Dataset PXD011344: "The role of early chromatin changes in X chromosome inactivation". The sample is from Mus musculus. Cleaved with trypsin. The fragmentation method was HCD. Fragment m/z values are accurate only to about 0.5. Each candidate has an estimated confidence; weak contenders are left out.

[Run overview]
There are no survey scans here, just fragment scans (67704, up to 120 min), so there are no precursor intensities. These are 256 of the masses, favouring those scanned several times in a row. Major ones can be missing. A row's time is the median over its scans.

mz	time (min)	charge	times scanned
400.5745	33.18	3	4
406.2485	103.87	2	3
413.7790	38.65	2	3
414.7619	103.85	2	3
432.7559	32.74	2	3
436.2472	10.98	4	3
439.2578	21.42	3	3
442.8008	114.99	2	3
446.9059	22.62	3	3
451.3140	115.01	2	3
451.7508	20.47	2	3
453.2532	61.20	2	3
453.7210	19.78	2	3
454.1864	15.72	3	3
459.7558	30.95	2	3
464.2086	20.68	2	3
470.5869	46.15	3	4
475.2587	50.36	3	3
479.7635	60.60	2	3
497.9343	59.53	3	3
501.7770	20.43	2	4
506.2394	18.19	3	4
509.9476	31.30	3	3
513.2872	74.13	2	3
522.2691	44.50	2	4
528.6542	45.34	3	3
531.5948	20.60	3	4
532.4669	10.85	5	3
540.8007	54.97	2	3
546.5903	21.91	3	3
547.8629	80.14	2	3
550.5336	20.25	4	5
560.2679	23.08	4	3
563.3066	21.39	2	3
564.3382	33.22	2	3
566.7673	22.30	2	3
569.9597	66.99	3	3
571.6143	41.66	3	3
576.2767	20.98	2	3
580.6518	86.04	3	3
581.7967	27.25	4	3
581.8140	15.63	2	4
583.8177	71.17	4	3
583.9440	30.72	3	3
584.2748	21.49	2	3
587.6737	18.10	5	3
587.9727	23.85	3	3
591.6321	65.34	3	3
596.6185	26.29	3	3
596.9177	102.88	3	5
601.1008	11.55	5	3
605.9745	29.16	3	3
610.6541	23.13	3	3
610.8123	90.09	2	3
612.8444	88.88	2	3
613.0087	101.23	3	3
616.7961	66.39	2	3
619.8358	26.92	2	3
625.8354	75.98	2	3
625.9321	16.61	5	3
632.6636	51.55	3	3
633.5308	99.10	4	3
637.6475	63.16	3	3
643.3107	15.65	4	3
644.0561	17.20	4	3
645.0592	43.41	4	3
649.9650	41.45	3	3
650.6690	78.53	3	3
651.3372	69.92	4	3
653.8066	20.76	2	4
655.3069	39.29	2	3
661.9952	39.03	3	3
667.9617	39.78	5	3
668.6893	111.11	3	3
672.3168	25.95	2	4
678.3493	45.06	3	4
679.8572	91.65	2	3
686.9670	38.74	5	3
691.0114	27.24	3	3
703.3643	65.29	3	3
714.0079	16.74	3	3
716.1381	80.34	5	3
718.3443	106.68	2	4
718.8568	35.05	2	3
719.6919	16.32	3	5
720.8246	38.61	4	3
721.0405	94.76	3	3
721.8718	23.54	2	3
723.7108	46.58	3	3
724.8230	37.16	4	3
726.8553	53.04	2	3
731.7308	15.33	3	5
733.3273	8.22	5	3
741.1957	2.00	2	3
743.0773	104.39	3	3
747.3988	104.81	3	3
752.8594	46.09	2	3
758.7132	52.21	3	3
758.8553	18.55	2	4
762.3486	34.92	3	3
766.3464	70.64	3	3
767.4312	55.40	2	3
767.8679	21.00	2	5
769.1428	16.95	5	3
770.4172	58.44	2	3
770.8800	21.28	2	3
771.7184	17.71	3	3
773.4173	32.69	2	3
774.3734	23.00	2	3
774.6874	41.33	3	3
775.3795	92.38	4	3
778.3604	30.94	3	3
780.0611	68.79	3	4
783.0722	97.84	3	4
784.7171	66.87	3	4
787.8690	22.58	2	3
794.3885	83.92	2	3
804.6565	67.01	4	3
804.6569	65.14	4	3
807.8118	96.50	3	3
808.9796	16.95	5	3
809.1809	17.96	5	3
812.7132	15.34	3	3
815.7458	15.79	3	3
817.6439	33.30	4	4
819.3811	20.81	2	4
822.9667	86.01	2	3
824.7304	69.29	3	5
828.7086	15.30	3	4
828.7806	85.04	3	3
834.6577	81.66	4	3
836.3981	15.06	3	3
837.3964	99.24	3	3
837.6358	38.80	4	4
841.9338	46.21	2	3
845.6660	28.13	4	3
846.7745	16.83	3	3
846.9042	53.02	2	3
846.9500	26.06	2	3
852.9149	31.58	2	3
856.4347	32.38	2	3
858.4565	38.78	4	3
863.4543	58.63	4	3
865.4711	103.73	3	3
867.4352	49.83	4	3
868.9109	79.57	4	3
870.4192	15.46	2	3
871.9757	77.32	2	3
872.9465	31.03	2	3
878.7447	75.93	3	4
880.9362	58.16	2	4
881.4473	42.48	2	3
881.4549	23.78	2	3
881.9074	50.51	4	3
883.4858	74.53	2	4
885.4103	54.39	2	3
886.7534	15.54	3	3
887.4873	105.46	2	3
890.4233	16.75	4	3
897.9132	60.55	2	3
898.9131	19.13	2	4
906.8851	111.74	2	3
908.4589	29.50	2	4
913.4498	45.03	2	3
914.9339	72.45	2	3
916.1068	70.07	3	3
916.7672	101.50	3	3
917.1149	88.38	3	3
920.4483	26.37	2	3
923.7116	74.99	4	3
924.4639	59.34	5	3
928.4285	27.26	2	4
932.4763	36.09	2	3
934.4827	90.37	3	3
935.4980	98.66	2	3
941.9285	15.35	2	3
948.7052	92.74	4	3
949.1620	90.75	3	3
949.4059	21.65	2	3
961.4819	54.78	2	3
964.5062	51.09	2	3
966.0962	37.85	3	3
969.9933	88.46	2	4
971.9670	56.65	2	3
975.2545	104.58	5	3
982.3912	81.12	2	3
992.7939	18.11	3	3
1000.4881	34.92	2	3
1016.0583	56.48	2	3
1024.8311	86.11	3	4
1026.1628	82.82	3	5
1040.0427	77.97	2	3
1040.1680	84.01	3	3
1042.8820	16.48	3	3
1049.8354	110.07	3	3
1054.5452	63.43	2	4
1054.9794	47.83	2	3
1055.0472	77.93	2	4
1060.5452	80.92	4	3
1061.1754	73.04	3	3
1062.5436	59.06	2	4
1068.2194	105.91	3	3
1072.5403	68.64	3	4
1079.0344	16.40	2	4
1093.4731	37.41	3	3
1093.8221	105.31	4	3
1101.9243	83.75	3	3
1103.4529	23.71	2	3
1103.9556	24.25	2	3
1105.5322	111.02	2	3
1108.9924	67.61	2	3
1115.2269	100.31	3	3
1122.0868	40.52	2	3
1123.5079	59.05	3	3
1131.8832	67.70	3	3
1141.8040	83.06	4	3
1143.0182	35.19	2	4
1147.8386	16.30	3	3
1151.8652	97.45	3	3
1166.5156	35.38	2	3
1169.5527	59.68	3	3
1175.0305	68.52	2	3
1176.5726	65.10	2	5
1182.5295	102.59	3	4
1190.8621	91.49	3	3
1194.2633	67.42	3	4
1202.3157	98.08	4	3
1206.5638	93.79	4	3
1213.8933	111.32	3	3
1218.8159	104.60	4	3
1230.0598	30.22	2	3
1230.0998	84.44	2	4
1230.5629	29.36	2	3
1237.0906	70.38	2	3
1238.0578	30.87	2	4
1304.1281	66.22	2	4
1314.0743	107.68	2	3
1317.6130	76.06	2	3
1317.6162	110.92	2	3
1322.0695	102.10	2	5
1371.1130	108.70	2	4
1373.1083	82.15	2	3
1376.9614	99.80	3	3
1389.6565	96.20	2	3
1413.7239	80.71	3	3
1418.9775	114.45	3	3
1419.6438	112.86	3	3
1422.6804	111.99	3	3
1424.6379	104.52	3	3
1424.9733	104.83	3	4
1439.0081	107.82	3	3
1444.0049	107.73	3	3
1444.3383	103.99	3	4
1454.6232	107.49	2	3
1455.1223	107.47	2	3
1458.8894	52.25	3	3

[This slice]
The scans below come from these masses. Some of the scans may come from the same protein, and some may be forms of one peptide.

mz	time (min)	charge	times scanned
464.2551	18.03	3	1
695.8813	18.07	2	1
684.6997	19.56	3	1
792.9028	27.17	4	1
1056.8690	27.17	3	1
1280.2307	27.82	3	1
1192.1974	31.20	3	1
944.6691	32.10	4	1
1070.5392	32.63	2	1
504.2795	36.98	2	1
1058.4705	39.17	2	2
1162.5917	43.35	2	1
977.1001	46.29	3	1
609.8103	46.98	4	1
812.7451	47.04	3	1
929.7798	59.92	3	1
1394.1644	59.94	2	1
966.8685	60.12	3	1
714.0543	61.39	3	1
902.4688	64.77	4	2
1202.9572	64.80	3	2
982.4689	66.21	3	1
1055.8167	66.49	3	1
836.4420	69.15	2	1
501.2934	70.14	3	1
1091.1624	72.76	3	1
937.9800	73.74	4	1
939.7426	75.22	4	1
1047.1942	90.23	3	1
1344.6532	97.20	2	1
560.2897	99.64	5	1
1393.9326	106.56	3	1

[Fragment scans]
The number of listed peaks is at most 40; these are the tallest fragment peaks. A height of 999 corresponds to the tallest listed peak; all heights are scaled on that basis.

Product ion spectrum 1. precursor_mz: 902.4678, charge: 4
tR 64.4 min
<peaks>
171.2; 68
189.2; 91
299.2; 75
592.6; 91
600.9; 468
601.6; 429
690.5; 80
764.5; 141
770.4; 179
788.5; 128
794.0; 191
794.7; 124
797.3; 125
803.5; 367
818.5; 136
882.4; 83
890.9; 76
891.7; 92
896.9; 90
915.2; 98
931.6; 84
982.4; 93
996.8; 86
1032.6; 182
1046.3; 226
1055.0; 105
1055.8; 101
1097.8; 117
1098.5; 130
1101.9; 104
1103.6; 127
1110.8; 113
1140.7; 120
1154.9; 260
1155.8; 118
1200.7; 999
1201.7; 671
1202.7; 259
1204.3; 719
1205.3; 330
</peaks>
Candidates, best first: {"STQGAEEVLKTHEEQLKEAQAVPATLQELEATK": "fairly confident, 90%"}
Fragment matches:
mz,ion
690.5,y_6
818.5,y_7
931.6,y_8
1032.6,y_9
1103.6,y_10
1200.7,y_11
600.9,y_11++
1097.8,y_30+++
189.2,b_2
890.9,b_16++
1204.3,b_22++
803.5,b_22+++
171.2,b_2-H2O
299.2,b_3-H2O
1046.3,b_19-H2O++
1055.0,b_19++ or y_28+++
1154.9,b_21++ or y_21-H2O++
1201.7,y_11 isotope

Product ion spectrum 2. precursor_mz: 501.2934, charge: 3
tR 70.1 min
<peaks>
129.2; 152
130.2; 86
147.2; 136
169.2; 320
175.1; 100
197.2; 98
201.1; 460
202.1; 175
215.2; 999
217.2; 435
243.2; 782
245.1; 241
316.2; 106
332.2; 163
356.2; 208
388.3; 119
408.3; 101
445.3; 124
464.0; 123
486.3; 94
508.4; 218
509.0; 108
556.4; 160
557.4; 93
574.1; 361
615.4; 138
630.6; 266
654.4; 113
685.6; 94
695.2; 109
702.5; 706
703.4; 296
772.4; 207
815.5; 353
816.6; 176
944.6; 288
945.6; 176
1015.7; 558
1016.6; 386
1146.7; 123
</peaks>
Candidates, best first: {"LELMAEISNLKLK": "confident, 99%"}
Fragment matches:
mz,ion
147.2,y_1
388.3,y_3
615.4,y_5
702.5,y_6
815.5,y_7
408.3,y_7++
944.6,y_8
1015.7,y_9
508.4,y_9++
1146.7,y_10
574.1,y_10++
630.6,y_11++
695.2,y_12++
243.2,b_2
356.2,b_3
129.2,y_1-H2O
215.2,a_2
464.0,y_8-H2O++ or y_12+++
703.4,y_6 isotope
816.6,y_7 isotope
945.6,y_8 isotope
1016.6,y_9 isotope

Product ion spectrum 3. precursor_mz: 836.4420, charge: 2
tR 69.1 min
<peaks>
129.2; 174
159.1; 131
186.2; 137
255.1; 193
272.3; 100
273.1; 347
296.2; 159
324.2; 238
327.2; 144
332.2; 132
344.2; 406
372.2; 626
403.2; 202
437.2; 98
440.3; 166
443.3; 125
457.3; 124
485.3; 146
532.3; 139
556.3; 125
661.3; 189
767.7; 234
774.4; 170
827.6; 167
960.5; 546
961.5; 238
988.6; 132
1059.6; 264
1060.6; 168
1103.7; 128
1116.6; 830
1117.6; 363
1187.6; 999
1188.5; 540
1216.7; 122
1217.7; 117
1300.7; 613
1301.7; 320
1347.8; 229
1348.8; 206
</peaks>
Candidates, best first: {"GTNVIAGVWLEEAGQK": "confident, 99%"}
Fragment matches:
mz,ion
332.2,y_3
403.2,y_4
532.3,y_5
661.3,y_6
774.4,y_7
960.5,y_8
1059.6,y_9
1116.6,y_10
1187.6,y_11
1300.7,y_12
273.1,b_3
372.2,b_4
485.3,b_5
556.3,b_6
129.2,y_1-H2O
255.1,b_3-H2O
344.2,a_4
457.3,a_5
827.6,prec-H2O++
961.5,y_8 isotope
1060.6,y_9 isotope
1117.6,y_10 isotope
1188.5,y_11 isotope
1301.7,y_12 isotope

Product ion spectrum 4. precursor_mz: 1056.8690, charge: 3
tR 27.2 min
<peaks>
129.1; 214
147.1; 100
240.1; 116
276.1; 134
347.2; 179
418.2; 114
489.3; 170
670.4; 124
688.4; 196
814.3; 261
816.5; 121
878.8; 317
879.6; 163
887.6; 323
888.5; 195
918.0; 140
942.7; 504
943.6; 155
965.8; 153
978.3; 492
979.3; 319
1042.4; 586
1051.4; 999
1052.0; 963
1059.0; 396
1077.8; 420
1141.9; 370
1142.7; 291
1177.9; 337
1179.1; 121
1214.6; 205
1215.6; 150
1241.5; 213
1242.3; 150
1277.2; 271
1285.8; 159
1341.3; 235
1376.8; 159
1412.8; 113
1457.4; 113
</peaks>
Candidates, best first: {"KQVEEAERLKQSAEEQAQAQAQAQAAAEK": "confident, 99%"}
Fragment matches:
mz,ion
147.1,y_1
276.1,y_2
347.2,y_3
418.2,y_4
489.3,y_5
688.4,y_7
816.5,y_8
887.6,y_9
1214.6,y_12
1285.8,y_13
878.8,b_15++
942.7,b_16++
978.3,b_17++
1042.4,b_18++
1077.8,b_19++
1141.9,b_20++
1241.5,b_22++
918.0,b_25+++
240.1,b_2-NH3
129.1,b_2++ or y_1-H2O
670.4,b_11++ or y_7-H2O
814.3,b_7 or b_14++
888.5,y_9 isotope
1215.6,y_12 isotope

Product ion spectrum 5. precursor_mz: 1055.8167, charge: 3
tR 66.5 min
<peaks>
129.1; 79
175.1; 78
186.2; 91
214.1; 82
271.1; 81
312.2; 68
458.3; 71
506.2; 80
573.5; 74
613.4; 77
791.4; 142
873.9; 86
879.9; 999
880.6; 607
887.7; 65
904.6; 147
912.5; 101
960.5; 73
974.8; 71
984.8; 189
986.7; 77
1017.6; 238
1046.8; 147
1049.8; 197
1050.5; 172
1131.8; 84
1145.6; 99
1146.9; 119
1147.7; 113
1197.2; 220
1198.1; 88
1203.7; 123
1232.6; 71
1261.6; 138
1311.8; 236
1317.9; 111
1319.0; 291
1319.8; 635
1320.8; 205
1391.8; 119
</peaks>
Candidates, best first: {"NVGIFLKN(+0.98)EDDEEEEEEKDEAEDLLGR": "fairly confident, 90%"}
Fragment matches:
mz,ion
175.1,y_1
458.3,y_4
1017.6,y_9
1145.6,y_10
960.5,y_16++
1261.6,y_21++
1317.9,y_22++
1391.8,y_23++
984.8,y_25+++
214.1,b_2
271.1,b_3
887.7,b_8
1197.2,b_20++
1232.6,b_21++
186.2,a_2
1131.8,b_10 or y_19-NH3++
1049.8,prec-H2O+++

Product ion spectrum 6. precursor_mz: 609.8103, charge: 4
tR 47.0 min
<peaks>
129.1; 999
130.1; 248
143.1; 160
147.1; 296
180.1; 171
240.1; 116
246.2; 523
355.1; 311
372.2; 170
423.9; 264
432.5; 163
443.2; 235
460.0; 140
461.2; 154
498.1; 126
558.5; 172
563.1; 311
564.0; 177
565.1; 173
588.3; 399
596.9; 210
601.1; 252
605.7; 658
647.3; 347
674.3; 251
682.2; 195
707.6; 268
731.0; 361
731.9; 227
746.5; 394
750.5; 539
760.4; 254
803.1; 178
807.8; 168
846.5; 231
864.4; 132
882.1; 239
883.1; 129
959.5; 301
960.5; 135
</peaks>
Candidates, best first: {"STKDELASLKEQLEEKECEVK": "confident, 99%"}
Fragment matches:
mz,ion
147.1,y_1
246.2,y_2
864.4,y_7
746.5,y_12++
498.1,y_12+++
803.1,y_13++
846.5,y_14++
882.1,y_15++
588.3,y_15+++
707.6,y_18+++
750.5,y_19+++
674.3,b_6
129.1,y_1-H2O
461.2,y_4-NH3
682.2,y_11++ or b_18-H2O+++

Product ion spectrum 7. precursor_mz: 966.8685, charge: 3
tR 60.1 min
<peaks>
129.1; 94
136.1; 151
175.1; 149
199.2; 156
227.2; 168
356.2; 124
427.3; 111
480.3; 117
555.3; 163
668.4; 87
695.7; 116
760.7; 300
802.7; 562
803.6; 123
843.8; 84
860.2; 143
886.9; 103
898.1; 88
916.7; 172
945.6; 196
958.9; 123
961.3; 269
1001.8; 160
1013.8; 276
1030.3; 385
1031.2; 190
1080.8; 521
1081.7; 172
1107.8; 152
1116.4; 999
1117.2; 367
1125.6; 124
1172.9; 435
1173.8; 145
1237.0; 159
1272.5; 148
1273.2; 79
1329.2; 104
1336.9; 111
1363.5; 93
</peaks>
Candidates, best first: {"LLEAQIATGGIIDPVHSHRVPVDVAYK": "fairly confident, 90%"}
Fragment matches:
mz,ion
480.3,y_4
802.7,y_14++
860.2,y_15++
916.7,y_16++
1001.8,y_18++
1030.3,y_19++
1080.8,y_20++
1116.4,y_21++
1172.9,y_22++
1237.0,y_23++
1272.5,y_24++
1336.9,y_25++
227.2,b_2
356.2,b_3
427.3,b_4
555.3,b_5
668.4,b_6
129.1,y_1-H2O
199.2,a_2
136.1,Y immonium

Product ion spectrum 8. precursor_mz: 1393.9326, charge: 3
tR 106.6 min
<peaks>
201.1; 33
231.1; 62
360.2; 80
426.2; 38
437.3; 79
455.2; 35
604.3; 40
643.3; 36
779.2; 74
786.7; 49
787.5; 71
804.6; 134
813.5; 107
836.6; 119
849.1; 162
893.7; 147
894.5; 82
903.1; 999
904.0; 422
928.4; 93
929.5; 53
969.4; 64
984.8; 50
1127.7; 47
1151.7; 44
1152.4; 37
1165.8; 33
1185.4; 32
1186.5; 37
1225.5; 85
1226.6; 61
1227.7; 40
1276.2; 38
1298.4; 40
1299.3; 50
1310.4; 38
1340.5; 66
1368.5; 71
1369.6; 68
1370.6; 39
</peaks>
Candidates, best first: {"LGLGIDEDDPTVDDTSAAVTEEMPPLEGDDDTSR(+0.98)MEEVD": "doubtful, 35%"}
Fragment matches:
mz,ion
779.2,y_6
903.1,y_16++
813.5,b_8
928.4,b_9
1225.5,b_12
1340.5,b_13
893.7,b_18++
1276.2,b_25-H2O++
426.2,a_5
849.1,y_7-NH3 or b_17-H2O++
929.5,b_9 isotope
1226.6,b_12 isotope

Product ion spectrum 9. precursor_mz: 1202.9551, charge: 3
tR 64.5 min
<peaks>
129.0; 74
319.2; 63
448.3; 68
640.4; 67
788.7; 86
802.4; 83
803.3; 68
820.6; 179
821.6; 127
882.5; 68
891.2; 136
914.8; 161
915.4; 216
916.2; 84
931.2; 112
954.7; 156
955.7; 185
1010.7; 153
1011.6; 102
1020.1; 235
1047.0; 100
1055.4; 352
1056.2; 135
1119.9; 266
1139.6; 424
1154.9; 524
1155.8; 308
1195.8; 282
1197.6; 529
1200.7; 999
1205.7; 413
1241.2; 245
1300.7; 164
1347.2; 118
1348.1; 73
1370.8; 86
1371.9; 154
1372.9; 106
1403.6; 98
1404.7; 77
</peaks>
Candidates, best first: {"STQGAEEVLKTHEEQLKEAQAVPATLQELEATK": "fairly confident, 90%"}
Fragment matches:
mz,ion
319.2,y_3
448.3,y_4
1200.7,y_11
1370.8,y_13
1347.2,y_24++
1403.6,y_25++
802.4,b_8
915.4,b_9
891.2,b_16++
954.7,b_17++
1055.4,b_19++
1154.9,b_21++
129.0,y_1-H2O

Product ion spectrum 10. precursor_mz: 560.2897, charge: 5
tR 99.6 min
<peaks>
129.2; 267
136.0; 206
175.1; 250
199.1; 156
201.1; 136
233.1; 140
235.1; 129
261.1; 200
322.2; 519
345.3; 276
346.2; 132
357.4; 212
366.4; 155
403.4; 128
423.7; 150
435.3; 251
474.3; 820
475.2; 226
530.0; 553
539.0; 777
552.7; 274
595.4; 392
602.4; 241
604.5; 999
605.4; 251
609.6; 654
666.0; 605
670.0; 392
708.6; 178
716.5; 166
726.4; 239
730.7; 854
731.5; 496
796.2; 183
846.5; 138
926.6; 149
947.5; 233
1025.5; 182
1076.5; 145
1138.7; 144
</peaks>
Candidates, best first: {"ALHLVEDLRGLLEMMETDEKEGLR": "confident, 99%"}
Fragment matches:
mz,ion
175.1,y_1
345.3,y_3
474.3,y_4
602.4,y_5
366.4,y_6++
846.5,y_7
423.7,y_7++
947.5,y_8
1076.5,y_9
539.0,y_9++
604.5,y_10++
670.0,y_11++
322.2,b_3
435.3,b_4
552.7,b_10++
609.6,b_11++
666.0,b_12++
730.7,b_13++
796.2,b_14++
475.2,y_4 isotope

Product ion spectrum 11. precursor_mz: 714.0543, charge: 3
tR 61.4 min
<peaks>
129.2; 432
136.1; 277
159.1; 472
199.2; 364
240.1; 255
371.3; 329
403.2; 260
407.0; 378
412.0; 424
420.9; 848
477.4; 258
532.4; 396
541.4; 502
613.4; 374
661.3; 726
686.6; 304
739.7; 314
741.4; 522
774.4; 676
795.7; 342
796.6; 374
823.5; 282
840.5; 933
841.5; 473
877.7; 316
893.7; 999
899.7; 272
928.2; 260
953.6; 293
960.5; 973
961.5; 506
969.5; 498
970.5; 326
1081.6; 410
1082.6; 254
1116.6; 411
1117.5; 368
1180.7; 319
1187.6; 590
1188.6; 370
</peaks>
Relative to scan 3, the neutral mass is about 468.27 Da heavier. The peaks in common include that scan's y_4, y_5, y_6, y_7, y_8, y_10 and y_11. Moved by the same mass: that scan's b_3 to 741.4 (b_7 here), b_4 to 840.5 (b_8 here), b_5 to 953.6 (b_9 here).
Candidates, best first: {"QALRGTNVIAGVWLEEAGQK": "confident, 99%"}
Fragment matches:
mz,ion
403.2,y_4
532.4,y_5
661.3,y_6
774.4,y_7
960.5,y_8
1116.6,y_10
1187.6,y_11
741.4,b_7
371.3,b_7++
840.5,b_8
420.9,b_8++
953.6,b_9
477.4,b_9++
1081.6,b_11
541.4,b_11++
1180.7,b_12
129.2,y_1-H2O
823.5,b_8-NH3
159.1,W immonium
841.5,b_8 isotope
961.5,y_8 isotope
1082.6,b_11 isotope
1117.5,y_10 isotope
1188.6,y_11 isotope

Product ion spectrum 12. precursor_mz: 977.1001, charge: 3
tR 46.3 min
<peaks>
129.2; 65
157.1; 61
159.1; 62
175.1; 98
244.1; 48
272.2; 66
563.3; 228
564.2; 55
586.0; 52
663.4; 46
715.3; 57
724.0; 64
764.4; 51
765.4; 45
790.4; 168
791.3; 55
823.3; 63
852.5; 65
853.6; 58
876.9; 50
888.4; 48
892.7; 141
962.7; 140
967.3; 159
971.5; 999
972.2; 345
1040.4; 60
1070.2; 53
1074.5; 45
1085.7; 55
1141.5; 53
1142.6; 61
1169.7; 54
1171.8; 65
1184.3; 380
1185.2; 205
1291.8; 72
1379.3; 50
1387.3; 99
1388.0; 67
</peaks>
Candidates, best first: {"RGSFDATGSGFSMTFSSSSYSSSGYGRR": "tentative, 60%"}
Fragment matches:
mz,ion
175.1,y_1
1184.3,y_23++
1387.3,y_27++
563.3,b_5
586.0,b_12++
1074.5,b_21++
157.1,y_1-H2O
852.5,y_8-NH3
129.2,a_1
1142.6,a_12
971.5,prec-H2O+++
564.2,b_5 isotope

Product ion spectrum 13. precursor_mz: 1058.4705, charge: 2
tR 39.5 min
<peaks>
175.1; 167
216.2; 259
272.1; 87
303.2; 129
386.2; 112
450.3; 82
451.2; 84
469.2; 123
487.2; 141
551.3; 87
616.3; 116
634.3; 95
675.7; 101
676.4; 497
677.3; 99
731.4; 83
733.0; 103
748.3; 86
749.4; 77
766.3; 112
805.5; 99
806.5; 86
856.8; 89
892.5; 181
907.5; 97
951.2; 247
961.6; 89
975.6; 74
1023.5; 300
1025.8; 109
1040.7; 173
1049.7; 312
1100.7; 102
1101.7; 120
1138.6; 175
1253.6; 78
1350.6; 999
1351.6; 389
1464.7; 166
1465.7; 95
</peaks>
Candidates, best first: {"SQSTTFNPDDMSEPEFKR": "confident, 99%"}
Fragment matches:
mz,ion
175.1,y_1
450.3,y_3
676.4,y_5
805.5,y_6
892.5,y_7
1023.5,y_8
1138.6,y_9
1253.6,y_10
1350.6,y_11
1464.7,y_12
733.0,y_12++
856.8,y_14++
907.5,y_15++
951.2,y_16++
216.2,b_2
766.3,b_7
386.2,b_4-H2O
487.2,b_5-H2O
634.3,b_6-H2O
748.3,b_7-H2O
303.2,b_3 or y_2
1049.7,prec-H2O++
677.3,y_5 isotope
1351.6,y_11 isotope
1465.7,y_12 isotope

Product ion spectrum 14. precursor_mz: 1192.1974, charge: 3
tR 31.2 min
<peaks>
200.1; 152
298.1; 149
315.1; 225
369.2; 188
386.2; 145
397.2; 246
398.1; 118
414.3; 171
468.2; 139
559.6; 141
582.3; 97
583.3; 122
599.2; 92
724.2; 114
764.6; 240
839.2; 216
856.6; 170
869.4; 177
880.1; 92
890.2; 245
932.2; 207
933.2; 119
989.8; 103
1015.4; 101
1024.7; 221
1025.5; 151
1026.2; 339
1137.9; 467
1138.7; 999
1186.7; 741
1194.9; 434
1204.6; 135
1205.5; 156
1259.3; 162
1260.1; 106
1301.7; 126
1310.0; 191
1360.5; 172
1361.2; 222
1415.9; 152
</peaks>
Candidates, best first: {"QADVADQQTTELPAEN(+0.98)GETENQSPASEEEKEAK": "tentative, 55%", "QADVADQQTTELPAENGETENQ(+0.98)SPASEEEKEAK": "doubtful, 15%", "QADVADQQTTELPAENGETEN(+0.98)QSPASEEEKEAK": "doubtful, 15%"}
Same sequence; the site is what is uncertain.
Fragment matches (top candidate):
mz,ion
559.6,y_10++
1204.6,y_11
724.2,y_13++
839.2,y_15++
932.2,y_17++
989.8,y_18++
1137.9,y_21++
1194.9,y_22++
1259.3,y_23++
1310.0,y_24++
1360.5,y_25++
200.1,b_2
315.1,b_3
414.3,b_4
856.6,b_8
298.1,b_3-NH3
397.2,b_4-NH3
468.2,b_5-NH3
582.3,b_6-H2O
583.3,b_6-NH3
386.2,a_4

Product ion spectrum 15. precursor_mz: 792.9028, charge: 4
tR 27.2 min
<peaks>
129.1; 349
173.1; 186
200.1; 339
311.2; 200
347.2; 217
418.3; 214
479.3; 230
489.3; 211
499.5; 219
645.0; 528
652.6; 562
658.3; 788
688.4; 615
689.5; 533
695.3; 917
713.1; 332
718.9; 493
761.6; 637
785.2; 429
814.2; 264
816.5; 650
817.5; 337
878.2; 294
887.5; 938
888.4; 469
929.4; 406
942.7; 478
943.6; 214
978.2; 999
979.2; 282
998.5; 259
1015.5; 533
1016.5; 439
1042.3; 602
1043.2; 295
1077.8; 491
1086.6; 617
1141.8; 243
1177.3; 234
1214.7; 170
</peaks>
Same neutral mass as scan 4, in a different charge state and at about the same time. The peaks in common include that scan's b_20++, y_3, y_4, y_5, y_7, y_8, y_9 and y_12.
Candidates, best first: {"KQVEEAERLKQSAEEQAQAQAQAQAAAEK": "confident, 99%"}
Fragment matches:
mz,ion
347.2,y_3
418.3,y_4
489.3,y_5
688.4,y_7
816.5,y_8
887.5,y_9
1015.5,y_10
1086.6,y_11
1214.7,y_12
814.2,b_14++
878.2,b_15++
942.7,b_16++
978.2,b_17++
652.6,b_17+++
1042.3,b_18++
695.3,b_18+++
1077.8,b_19++
718.9,b_19+++
1141.8,b_20++
761.6,b_20+++
1177.3,b_21++
785.2,b_21+++
998.5,y_10-NH3
129.1,y_1-H2O or b_2++
817.5,y_8 isotope
888.4,y_9 isotope
1016.5,y_10 isotope

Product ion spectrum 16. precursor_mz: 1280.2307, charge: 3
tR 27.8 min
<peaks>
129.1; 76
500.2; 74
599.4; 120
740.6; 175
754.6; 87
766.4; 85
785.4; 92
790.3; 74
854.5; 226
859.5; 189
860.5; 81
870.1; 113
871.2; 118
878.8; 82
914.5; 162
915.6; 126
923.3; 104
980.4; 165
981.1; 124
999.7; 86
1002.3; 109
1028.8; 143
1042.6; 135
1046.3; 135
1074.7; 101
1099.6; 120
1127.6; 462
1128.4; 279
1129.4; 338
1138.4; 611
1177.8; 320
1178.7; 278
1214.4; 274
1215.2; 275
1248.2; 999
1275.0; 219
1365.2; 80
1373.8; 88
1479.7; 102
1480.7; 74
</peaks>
Candidates, best first: {"GKQADVADQQTTELPAENGETENQSPAS(+79.97)EEEKEAK": "doubtful, 35%", "GKQADVADQQTTELPAENGETENQS(+79.97)PASEEEKEAK": "doubtful, 25%"}
Same sequence; the site is what is uncertain.
Fragment matches (top candidate):
mz,ion
878.8,y_15++
1028.8,y_18++
1129.4,y_20++
1177.8,y_21++
500.2,b_5
599.4,b_6
785.4,b_8
1214.4,b_23++
129.1,y_1-H2O
1002.3,y_9-H3PO4
1099.6,y_10-H3PO4
980.4,y_18-H3PO4++
790.3,y_22-H3PO4+++

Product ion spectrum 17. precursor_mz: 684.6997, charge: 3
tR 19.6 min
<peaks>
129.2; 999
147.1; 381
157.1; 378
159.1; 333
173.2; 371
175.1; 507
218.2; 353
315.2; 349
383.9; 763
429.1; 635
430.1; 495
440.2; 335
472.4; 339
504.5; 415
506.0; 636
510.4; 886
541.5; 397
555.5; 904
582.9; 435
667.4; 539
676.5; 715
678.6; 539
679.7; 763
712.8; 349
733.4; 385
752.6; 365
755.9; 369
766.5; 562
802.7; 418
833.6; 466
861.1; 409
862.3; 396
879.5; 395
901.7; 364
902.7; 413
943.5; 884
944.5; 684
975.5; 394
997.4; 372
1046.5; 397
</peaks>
Candidates, best first: {"RRQEQIQAVPIANCQAAR": "fairly confident, 90%"}
Fragment matches:
mz,ion
175.1,y_1
733.4,y_7
943.5,y_9
472.4,y_9++
506.0,b_8++
555.5,b_9++
129.2,a_1
157.1,y_1-H2O or b_2++
944.5,y_9 isotope

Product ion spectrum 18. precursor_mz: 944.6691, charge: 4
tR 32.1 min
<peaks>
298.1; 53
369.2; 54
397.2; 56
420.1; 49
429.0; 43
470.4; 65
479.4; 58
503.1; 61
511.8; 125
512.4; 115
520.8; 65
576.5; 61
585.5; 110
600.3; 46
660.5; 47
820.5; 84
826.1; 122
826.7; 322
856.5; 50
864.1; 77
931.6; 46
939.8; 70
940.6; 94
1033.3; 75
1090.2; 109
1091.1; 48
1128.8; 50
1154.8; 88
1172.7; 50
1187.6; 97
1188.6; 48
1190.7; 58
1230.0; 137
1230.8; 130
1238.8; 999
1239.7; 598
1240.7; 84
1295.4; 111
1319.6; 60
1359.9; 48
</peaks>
Candidates, best first: {"QADVADQQTTELPAENGETENQSPASEEEKEAKSD": "fairly confident, 90%"}
Fragment matches:
mz,ion
420.1,y_4
576.5,y_10++
1319.6,y_12
1033.3,y_19++
1090.2,y_20++
1238.8,y_23++
826.1,y_23+++
1295.4,y_24++
864.1,y_24+++
1359.9,y_25++
600.3,b_6
856.5,b_8
1187.6,b_11
298.1,b_3-NH3
397.2,b_4-NH3
820.5,y_23-H2O+++ or y_23-NH3+++
1154.8,y_21++ or y_32+++
1230.0,y_23-H2O++ or y_23-NH3++
1188.6,b_11 isotope

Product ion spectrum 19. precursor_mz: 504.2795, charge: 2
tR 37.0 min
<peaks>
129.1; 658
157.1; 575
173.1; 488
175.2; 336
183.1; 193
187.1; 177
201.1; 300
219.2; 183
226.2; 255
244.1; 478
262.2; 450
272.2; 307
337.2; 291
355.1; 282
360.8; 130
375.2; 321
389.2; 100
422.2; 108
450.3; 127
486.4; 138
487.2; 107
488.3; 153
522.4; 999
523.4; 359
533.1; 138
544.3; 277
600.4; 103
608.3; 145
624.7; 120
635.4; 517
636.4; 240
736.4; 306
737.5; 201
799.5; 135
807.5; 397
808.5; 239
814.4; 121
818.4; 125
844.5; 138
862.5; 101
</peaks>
Candidates, best first: {"EAATLFVTR": "confident, 99%"}
Fragment matches:
mz,ion
175.2,y_1
375.2,y_3
522.4,y_4
635.4,y_5
736.4,y_6
807.5,y_7
201.1,b_2
272.2,b_3
486.4,b_5
157.1,y_1-H2O
183.1,b_2-H2O
355.1,b_4-H2O
173.1,a_2
244.1,a_3
523.4,y_4 isotope
636.4,y_5 isotope
808.5,y_7 isotope

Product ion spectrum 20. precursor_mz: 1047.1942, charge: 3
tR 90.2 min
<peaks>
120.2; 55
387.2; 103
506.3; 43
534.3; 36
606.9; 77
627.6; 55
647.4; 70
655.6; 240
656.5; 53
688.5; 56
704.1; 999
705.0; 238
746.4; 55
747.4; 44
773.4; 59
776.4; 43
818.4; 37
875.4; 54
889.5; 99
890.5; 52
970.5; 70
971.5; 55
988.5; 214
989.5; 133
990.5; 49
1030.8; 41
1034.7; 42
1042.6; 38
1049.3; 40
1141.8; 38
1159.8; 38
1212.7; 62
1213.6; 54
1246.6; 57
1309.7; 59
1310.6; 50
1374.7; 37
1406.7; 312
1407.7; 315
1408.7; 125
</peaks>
Candidates, best first: {"VLSGSSSEAAVPSVCFLVPPPNQEAQEAVAR": "fairly confident, 90%"}
Fragment matches:
mz,ion
1212.7,y_11
606.9,y_11++
1309.7,y_12
655.6,y_12++
1406.7,y_13
704.1,y_13++
747.4,b_8
818.4,b_9
889.5,b_10
988.5,b_11
1374.7,b_15
970.5,b_11-H2O
120.2,F immonium
890.5,b_10 isotope
971.5,b_11-H2O isotope
989.5,b_11 isotope
1213.6,y_11 isotope
1310.6,y_12 isotope
1407.7,y_13 isotope

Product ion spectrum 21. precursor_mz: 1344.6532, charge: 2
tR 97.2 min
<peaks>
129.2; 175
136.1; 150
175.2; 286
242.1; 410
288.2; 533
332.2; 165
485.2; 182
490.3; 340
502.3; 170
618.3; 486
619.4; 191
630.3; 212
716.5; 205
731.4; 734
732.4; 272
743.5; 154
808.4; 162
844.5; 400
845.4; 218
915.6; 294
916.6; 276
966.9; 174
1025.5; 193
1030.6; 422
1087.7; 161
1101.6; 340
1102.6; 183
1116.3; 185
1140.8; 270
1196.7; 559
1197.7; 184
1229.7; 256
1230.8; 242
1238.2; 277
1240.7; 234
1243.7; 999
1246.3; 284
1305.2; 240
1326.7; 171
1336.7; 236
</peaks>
Candidates, best first: {"LQMEAGLCEEQLNQADALLQSDIR": "confident, 99%"}
Fragment matches:
mz,ion
175.2,y_1
288.2,y_2
490.3,y_4
618.3,y_5
731.4,y_6
844.5,y_7
915.6,y_8
1030.6,y_9
1101.6,y_10
1229.7,y_11
242.1,b_2
502.3,b_4
630.3,b_6
743.5,b_7
1326.7,y_12-NH3
485.2,b_4-NH3
619.4,y_5 isotope
732.4,y_6 isotope
845.4,y_7 isotope
1102.6,y_10 isotope
1230.8,y_11 isotope

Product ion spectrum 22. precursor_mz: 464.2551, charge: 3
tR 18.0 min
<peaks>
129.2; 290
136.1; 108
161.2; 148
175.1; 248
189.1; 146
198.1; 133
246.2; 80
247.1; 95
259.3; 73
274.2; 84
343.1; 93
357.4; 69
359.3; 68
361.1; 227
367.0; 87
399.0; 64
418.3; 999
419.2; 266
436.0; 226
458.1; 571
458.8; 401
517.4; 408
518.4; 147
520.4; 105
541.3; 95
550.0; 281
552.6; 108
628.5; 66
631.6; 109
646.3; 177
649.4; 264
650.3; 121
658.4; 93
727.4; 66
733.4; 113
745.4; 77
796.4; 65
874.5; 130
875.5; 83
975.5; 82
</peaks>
Candidates, best first: {"TSVKELSEVGSVR": "confident, 99%"}
Fragment matches:
mz,ion
175.1,y_1
274.2,y_2
361.1,y_3
418.3,y_4
517.4,y_5
259.3,y_5++
646.3,y_6
733.4,y_7
975.5,y_9
552.6,y_10++
189.1,b_2
658.4,b_6
745.4,b_7
874.5,b_8
343.1,y_3-H2O
727.4,b_7-H2O
161.2,a_2
458.1,prec-H2O+++
419.2,y_4 isotope
518.4,y_5 isotope
875.5,b_8 isotope

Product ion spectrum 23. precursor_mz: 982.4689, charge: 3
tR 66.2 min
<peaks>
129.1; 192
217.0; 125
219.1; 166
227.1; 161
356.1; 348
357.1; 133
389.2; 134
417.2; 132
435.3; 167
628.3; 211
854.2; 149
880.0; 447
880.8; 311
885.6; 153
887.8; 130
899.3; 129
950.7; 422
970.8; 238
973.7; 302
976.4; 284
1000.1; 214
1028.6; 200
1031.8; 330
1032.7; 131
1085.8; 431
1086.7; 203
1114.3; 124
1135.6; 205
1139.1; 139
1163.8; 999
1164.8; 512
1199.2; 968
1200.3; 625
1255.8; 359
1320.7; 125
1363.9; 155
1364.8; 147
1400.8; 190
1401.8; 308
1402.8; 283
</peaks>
Candidates, best first: {"FASEIAGVDDLGTTGRGN(+0.98)DMQVGTYIEK": "doubtful, 20%", "FASEIAGVDDLGTTGRGNDMQ(+0.98)VGTYIEK": "doubtful, 15%"}
Same sequence; the site is what is uncertain.
Fragment matches (top candidate):
mz,ion
389.2,y_3
356.1,y_6++
970.8,y_18++
1028.6,y_19++
1085.8,y_20++
1135.6,y_21++
1163.8,y_22++
1199.2,y_23++
1255.8,y_24++
1320.7,y_25++
880.8,y_25+++
1363.9,y_26++
219.1,b_2
435.3,b_4
129.1,y_1-H2O
417.2,b_4-H2O

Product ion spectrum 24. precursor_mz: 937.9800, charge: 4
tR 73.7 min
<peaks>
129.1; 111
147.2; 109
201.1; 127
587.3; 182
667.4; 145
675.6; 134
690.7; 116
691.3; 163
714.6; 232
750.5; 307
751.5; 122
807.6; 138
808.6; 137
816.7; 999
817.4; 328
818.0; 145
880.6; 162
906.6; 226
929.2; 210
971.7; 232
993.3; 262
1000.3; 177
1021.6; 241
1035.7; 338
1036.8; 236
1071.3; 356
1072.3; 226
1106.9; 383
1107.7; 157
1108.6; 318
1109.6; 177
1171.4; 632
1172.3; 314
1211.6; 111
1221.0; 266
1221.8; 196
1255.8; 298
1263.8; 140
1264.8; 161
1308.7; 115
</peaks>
Candidates, best first: {"LPTKPETSFEEGDGRAILGAAAEVSLSDGVSTSSLQK picked at isotope +1": "fairly confident, 90%"}
Fragment matches:
mz,ion
147.2,y_1
750.5,y_7
906.6,y_9
1021.6,y_10
1108.6,y_11
1221.8,y_12
1308.7,y_13
971.7,b_18++
667.4,b_19+++
1035.7,b_20++
1071.3,b_21++
714.6,b_21+++
1106.9,b_22++
1171.4,b_23++
1221.0,b_24++
129.1,y_1-H2O or y_2-H2O++
1000.3,b_19++ or b_30+++
751.5,y_7 isotope
1109.6,y_11 isotope

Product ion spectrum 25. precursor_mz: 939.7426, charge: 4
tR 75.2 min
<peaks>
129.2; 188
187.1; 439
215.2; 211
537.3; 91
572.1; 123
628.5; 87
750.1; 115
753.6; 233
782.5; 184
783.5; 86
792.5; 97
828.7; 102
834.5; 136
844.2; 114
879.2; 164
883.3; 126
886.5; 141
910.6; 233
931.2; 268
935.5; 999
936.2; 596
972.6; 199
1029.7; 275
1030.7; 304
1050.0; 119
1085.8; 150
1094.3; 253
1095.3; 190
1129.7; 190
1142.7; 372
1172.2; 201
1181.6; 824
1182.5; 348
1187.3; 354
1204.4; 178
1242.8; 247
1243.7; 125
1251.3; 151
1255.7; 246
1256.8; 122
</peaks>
Candidates, best first: {"TITVTRLEDLLQDAQDEKEQLNEYKGHLSGLAK": "fairly confident, 90%"}
Fragment matches:
mz,ion
782.5,y_8
910.6,y_9
537.3,y_10++
844.2,y_15++
972.6,y_17++
1094.3,y_19++
1129.7,y_20++
753.6,y_20+++
1187.3,y_21++
1251.3,y_22++
834.5,y_22+++
1181.6,y_31+++
215.2,b_2
1029.7,b_9
1142.7,b_10
572.1,b_10++
1255.7,b_11
628.5,b_11++
750.1,b_13++
129.2,y_1-H2O
187.1,a_2
935.5,prec-H2O++++
783.5,y_8 isotope
1256.8,b_11 isotope

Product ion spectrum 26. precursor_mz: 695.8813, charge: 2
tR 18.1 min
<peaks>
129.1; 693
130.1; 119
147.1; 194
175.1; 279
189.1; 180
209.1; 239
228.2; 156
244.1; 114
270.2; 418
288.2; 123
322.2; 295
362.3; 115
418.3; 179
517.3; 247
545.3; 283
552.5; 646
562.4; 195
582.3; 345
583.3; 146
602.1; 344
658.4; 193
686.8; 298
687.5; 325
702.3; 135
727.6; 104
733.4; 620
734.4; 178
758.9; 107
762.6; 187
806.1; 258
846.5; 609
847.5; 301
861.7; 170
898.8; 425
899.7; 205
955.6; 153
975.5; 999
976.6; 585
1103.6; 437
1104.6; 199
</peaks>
Same neutral mass as scan 22, at another charge and at about the same time. Shared peaks include scan 22's b_2, b_6, y_1, y_4, y_5, y_7, y_9 and y_10++.
Candidates, best first: {"TSVKELSEVGSVR": "confident, 99%"}
Fragment matches:
mz,ion
175.1,y_1
418.3,y_4
517.3,y_5
733.4,y_7
846.5,y_8
975.5,y_9
1103.6,y_10
552.5,y_10++
602.1,y_11++
189.1,b_2
288.2,b_3
545.3,b_5
658.4,b_6
270.2,b_3-H2O
955.6,b_9-H2O
686.8,prec-H2O++
734.4,y_7 isotope
847.5,y_8 isotope
976.6,y_9 isotope
1104.6,y_10 isotope

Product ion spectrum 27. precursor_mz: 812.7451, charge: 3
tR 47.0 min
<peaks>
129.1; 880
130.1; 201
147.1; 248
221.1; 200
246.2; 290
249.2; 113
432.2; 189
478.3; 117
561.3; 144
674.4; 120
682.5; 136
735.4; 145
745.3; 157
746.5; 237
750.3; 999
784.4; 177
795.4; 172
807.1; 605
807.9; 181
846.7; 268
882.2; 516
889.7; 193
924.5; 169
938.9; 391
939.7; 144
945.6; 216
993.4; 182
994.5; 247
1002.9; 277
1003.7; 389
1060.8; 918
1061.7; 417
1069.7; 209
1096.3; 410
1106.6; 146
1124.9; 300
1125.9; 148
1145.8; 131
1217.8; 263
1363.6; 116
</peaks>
The same neutral mass as scan 6, in a different charge state and at about the same time. The peaks in common include scan 6's b_6, y_1, y_2, y_12++, y_14++, y_15++ and y_19+++.
Candidates, best first: {"STKDELASLKEQLEEKECEVK": "confident, 99%"}
Fragment matches:
mz,ion
147.1,y_1
246.2,y_2
478.3,y_4
735.4,y_6
993.4,y_8
1106.6,y_9
1363.6,y_11
682.5,y_11++
746.5,y_12++
846.7,y_14++
882.2,y_15++
938.9,y_16++
1002.9,y_17++
1060.8,y_18++
1124.9,y_19++
750.3,y_19+++
432.2,b_4
561.3,b_5
674.4,b_6
745.3,b_7
945.6,b_9
1096.3,b_19++
1145.8,b_20++
129.1,y_1-H2O
807.1,prec-H2O+++

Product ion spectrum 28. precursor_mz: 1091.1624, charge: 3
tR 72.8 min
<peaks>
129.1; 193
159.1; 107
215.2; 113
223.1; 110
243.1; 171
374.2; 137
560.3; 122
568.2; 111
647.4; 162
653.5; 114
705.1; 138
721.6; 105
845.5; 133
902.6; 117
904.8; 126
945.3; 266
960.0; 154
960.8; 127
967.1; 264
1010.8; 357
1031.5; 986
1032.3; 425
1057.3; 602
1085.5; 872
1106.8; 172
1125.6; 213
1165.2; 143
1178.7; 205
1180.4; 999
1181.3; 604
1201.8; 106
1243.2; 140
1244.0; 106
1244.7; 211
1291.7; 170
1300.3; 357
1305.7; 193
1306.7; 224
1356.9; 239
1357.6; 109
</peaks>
Candidates, best first: {"ELMWLNEKEEEEVGFDWSDRNTNMAAK": "fairly confident, 90%"}
Fragment matches:
mz,ion
647.4,y_11++
705.1,y_12++
1178.7,y_20++
1243.2,y_21++
1300.3,y_22++
1356.9,y_23++
904.8,y_23+++
967.1,y_24+++
1010.8,y_25+++
243.1,b_2
374.2,b_3
560.3,b_4
129.1,y_1-H2O
215.2,a_2
1085.5,prec-H2O+++
159.1,W immonium

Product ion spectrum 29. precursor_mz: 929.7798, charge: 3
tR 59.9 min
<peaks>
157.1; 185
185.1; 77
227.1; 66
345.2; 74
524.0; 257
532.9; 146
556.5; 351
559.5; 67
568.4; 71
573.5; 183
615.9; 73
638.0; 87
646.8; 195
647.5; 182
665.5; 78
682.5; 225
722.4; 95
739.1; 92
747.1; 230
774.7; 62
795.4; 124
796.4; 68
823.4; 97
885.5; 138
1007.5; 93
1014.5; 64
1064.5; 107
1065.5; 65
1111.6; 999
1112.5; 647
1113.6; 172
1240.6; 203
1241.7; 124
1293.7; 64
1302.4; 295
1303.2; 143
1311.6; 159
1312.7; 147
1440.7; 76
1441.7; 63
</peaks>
Candidates, best first: {"ALPNGRDAPDGPSVEAEPEYTFEGLR": "fairly confident, 90%"}
Fragment matches:
mz,ion
345.2,y_3
722.4,y_6
885.5,y_7
1014.5,y_8
1111.6,y_9
556.5,y_9++
1240.6,y_10
1311.6,y_11
1440.7,y_12
1302.4,y_24++
185.1,b_2
227.1,b_5++
795.4,b_8
1007.5,b_10
1064.5,b_11
532.9,b_11++
739.1,b_15++
774.7,b_16++
524.0,b_11-H2O++
615.9,b_13-H2O++
665.5,b_14-H2O++
157.1,a_2 or y_1-H2O
796.4,b_8 isotope
1065.5,b_11 isotope
1112.5,y_9 isotope
1241.7,y_10 isotope
1312.7,y_11 isotope
1441.7,y_12 isotope

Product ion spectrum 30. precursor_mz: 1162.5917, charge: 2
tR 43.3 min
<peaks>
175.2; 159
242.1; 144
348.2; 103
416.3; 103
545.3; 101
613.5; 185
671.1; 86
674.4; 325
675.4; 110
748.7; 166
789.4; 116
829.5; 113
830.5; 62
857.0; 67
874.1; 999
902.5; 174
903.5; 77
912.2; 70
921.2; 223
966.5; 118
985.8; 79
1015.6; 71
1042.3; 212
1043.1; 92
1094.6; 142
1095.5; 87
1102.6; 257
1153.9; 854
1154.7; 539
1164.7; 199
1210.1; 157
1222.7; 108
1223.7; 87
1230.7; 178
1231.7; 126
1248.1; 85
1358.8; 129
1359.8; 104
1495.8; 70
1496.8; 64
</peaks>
Candidates, best first: {"LQLEETDHQKSILDEELQR": "confident, 99%"}
Fragment matches:
mz,ion
175.2,y_1
416.3,y_3
545.3,y_4
674.4,y_5
789.4,y_6
902.5,y_7
1015.6,y_8
1102.6,y_9
1230.7,y_10
1358.8,y_11
1495.8,y_12
748.7,y_12++
921.2,y_15++
985.8,y_16++
1042.3,y_17++
242.1,b_2
613.5,b_5
829.5,b_7
966.5,b_8
1094.6,b_9
1222.7,b_10
671.1,y_11-H2O++
912.2,y_15-H2O++
1153.9,prec-H2O++
675.4,y_5 isotope
830.5,b_7 isotope
903.5,y_7 isotope
1095.5,b_9 isotope
1223.7,b_10 isotope
1231.7,y_10 isotope
1359.8,y_11 isotope
1496.8,y_12 isotope

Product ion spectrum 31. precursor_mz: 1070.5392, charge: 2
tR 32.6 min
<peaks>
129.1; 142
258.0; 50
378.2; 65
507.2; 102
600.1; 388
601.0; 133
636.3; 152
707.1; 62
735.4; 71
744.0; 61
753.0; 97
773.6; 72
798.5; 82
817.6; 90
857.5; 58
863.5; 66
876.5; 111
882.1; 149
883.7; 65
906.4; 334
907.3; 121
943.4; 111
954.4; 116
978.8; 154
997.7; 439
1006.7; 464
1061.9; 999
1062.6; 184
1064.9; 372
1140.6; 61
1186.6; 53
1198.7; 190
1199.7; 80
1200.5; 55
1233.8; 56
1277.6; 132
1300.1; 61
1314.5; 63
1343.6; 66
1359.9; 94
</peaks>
Candidates, best first: {"ALLEEIERHGEKVEECQK": "confident, 99%"}
Fragment matches:
mz,ion
378.2,y_3
507.2,y_4
636.3,y_5
735.4,y_6
863.5,y_7
1186.6,y_10
857.5,y_14++
978.8,y_16++
798.5,b_7
954.4,b_8
1277.6,b_11
753.0,b_13++
817.6,b_14++
882.1,b_15++
997.7,b_17++
129.1,y_1-H2O
258.0,y_2-NH3
744.0,b_13-H2O++
1061.9,prec-H2O++

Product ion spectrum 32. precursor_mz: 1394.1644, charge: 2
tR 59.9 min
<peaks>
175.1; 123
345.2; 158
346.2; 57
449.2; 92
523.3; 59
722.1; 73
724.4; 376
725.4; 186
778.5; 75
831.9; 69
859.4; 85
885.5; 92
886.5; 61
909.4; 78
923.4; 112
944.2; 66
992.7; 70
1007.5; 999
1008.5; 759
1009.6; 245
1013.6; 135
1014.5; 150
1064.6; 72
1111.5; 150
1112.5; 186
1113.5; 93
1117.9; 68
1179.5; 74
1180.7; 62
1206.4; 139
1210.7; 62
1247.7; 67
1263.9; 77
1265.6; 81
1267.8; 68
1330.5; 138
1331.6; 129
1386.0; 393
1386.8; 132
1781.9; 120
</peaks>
Same neutral mass as scan 29, at another charge and at about the same time. The peaks in common include that scan's b_10, b_11, y_3, y_7, y_8 and y_9.
Candidates, best first: {"ALPNGRDAPDGPSVEAEPEYTFEGLR": "fairly confident, 90%"}
Fragment matches:
mz,ion
175.1,y_1
345.2,y_3
885.5,y_7
1014.5,y_8
1111.5,y_9
724.4,b_7
1007.5,b_10
1064.6,b_11
778.5,b_8-NH3
1330.5,b_14-NH3
1386.0,prec-NH3++
725.4,b_7 isotope
886.5,y_7 isotope
1008.5,b_10 isotope
1331.6,b_14-NH3 isotope

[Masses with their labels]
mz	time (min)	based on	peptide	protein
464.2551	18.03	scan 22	TSVKELSEVGSVR	Plec
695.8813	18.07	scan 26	TSVKELSEVGSVR	Plec
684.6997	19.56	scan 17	RRQEQIQAVPIANCQAAR	Plec
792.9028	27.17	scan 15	KQVEEAERLKQSAEEQAQAQAQAQAAAEK	Plec
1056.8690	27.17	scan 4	KQVEEAERLKQSAEEQAQAQAQAQAAAEK	Plec
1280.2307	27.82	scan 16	GKQADVADQQTTELPAENGETENQSPAS(+79.97)EEEKEAK (only a guess)	Hmgn1, if the peptide is right
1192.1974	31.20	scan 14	QADVADQQTTELPAEN(+0.98)GETENQSPASEEEKEAK (site uncertain)	Hmgn1
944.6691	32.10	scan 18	QADVADQQTTELPAENGETENQSPASEEEKEAKSD	Hmgn1
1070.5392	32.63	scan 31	ALLEEIERHGEKVEECQK	Plec
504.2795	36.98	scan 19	EAATLFVTR	Nhsl2
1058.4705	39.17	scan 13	SQSTTFNPDDMSEPEFKR	Ppfibp1
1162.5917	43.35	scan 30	LQLEETDHQKSILDEELQR	Plec
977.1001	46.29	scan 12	RGSFDATGSGFSMTFSSSSYSSSGYGRR (uncertain)	Plec, if the peptide is right
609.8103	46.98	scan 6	STKDELASLKEQLEEKECEVK	Ppfibp1
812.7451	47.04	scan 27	STKDELASLKEQLEEKECEVK	Ppfibp1
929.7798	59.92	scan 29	ALPNGRDAPDGPSVEAEPEYTFEGLR	Plec
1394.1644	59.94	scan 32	ALPNGRDAPDGPSVEAEPEYTFEGLR	Plec
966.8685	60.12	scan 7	LLEAQIATGGIIDPVHSHRVPVDVAYK	Plec
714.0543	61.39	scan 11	QALRGTNVIAGVWLEEAGQK	Plec
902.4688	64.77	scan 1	STQGAEEVLKTHEEQLKEAQAVPATLQELEATK	Plec
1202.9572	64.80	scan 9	STQGAEEVLKTHEEQLKEAQAVPATLQELEATK	Plec
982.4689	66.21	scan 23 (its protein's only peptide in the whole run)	FASEIAGVDDLGTTGRGN(+0.98)DMQVGTYIEK (only a guess)	Ndufs1, if the peptide is right (rests on one peptide)
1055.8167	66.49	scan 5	NVGIFLKN(+0.98)EDDEEEEEEKDEAEDLLGR	Supt16h
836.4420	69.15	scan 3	GTNVIAGVWLEEAGQK	Plec
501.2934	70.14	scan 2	LELMAEISNLKLK	Ppfibp1
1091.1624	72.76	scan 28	ELMWLNEKEEEEVGFDWSDRNTNMAAK	Plec
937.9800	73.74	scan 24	LPTKPETSFEEGDGRAILGAAAEVSLSDGVSTSSLQK picked at isotope +1	Ppfibp1
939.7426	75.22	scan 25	TITVTRLEDLLQDAQDEKEQLNEYKGHLSGLAK	Plec
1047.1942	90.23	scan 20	VLSGSSSEAAVPSVCFLVPPPNQEAQEAVAR	Plec
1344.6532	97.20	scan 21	LQMEAGLCEEQLNQADALLQSDIR	Plec
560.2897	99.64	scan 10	ALHLVEDLRGLLEMMETDEKEGLR	Ppfibp1
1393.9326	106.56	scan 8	LGLGIDEDDPTVDDTSAAVTEEMPPLEGDDDTSR(+0.98)MEEVD (only a guess)	Hsp90aa1, if the peptide is right

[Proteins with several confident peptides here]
- Scans 1, 3, 4, 7, 9, 11, 15, 17, 20, 21, 22, 25, 26, 28, 29, 30, 31 and 32: 14 peptides of Plectin (Plec, Q9QXS1). These scans cover residues 549-572, 773-799, 899-931, 986-1016, 1242-1274, 1373-1390, 1398-1415, 2254-2282, 2338-2356, 2769-2794, 2949-2975, 3162-3181 and 3480-3492 of its 4691 residues. Scan 12 may belong here too.
- Scans 2, 6, 10, 13, 24 and 27: 5 peptides of Liprin-beta-1 (Ppfibp1, Q8C8U0). These scans cover residues 48-71, 170-182, 230-250, 396-432 and 558-575 of its 969 residues.
- Scans 14 and 18: 2 peptides of Non-histone chromosomal protein HMG-14 (Hmgn1, P18608). These scans cover residues 62-96 of its 96 residues. Scan 16 may belong here too.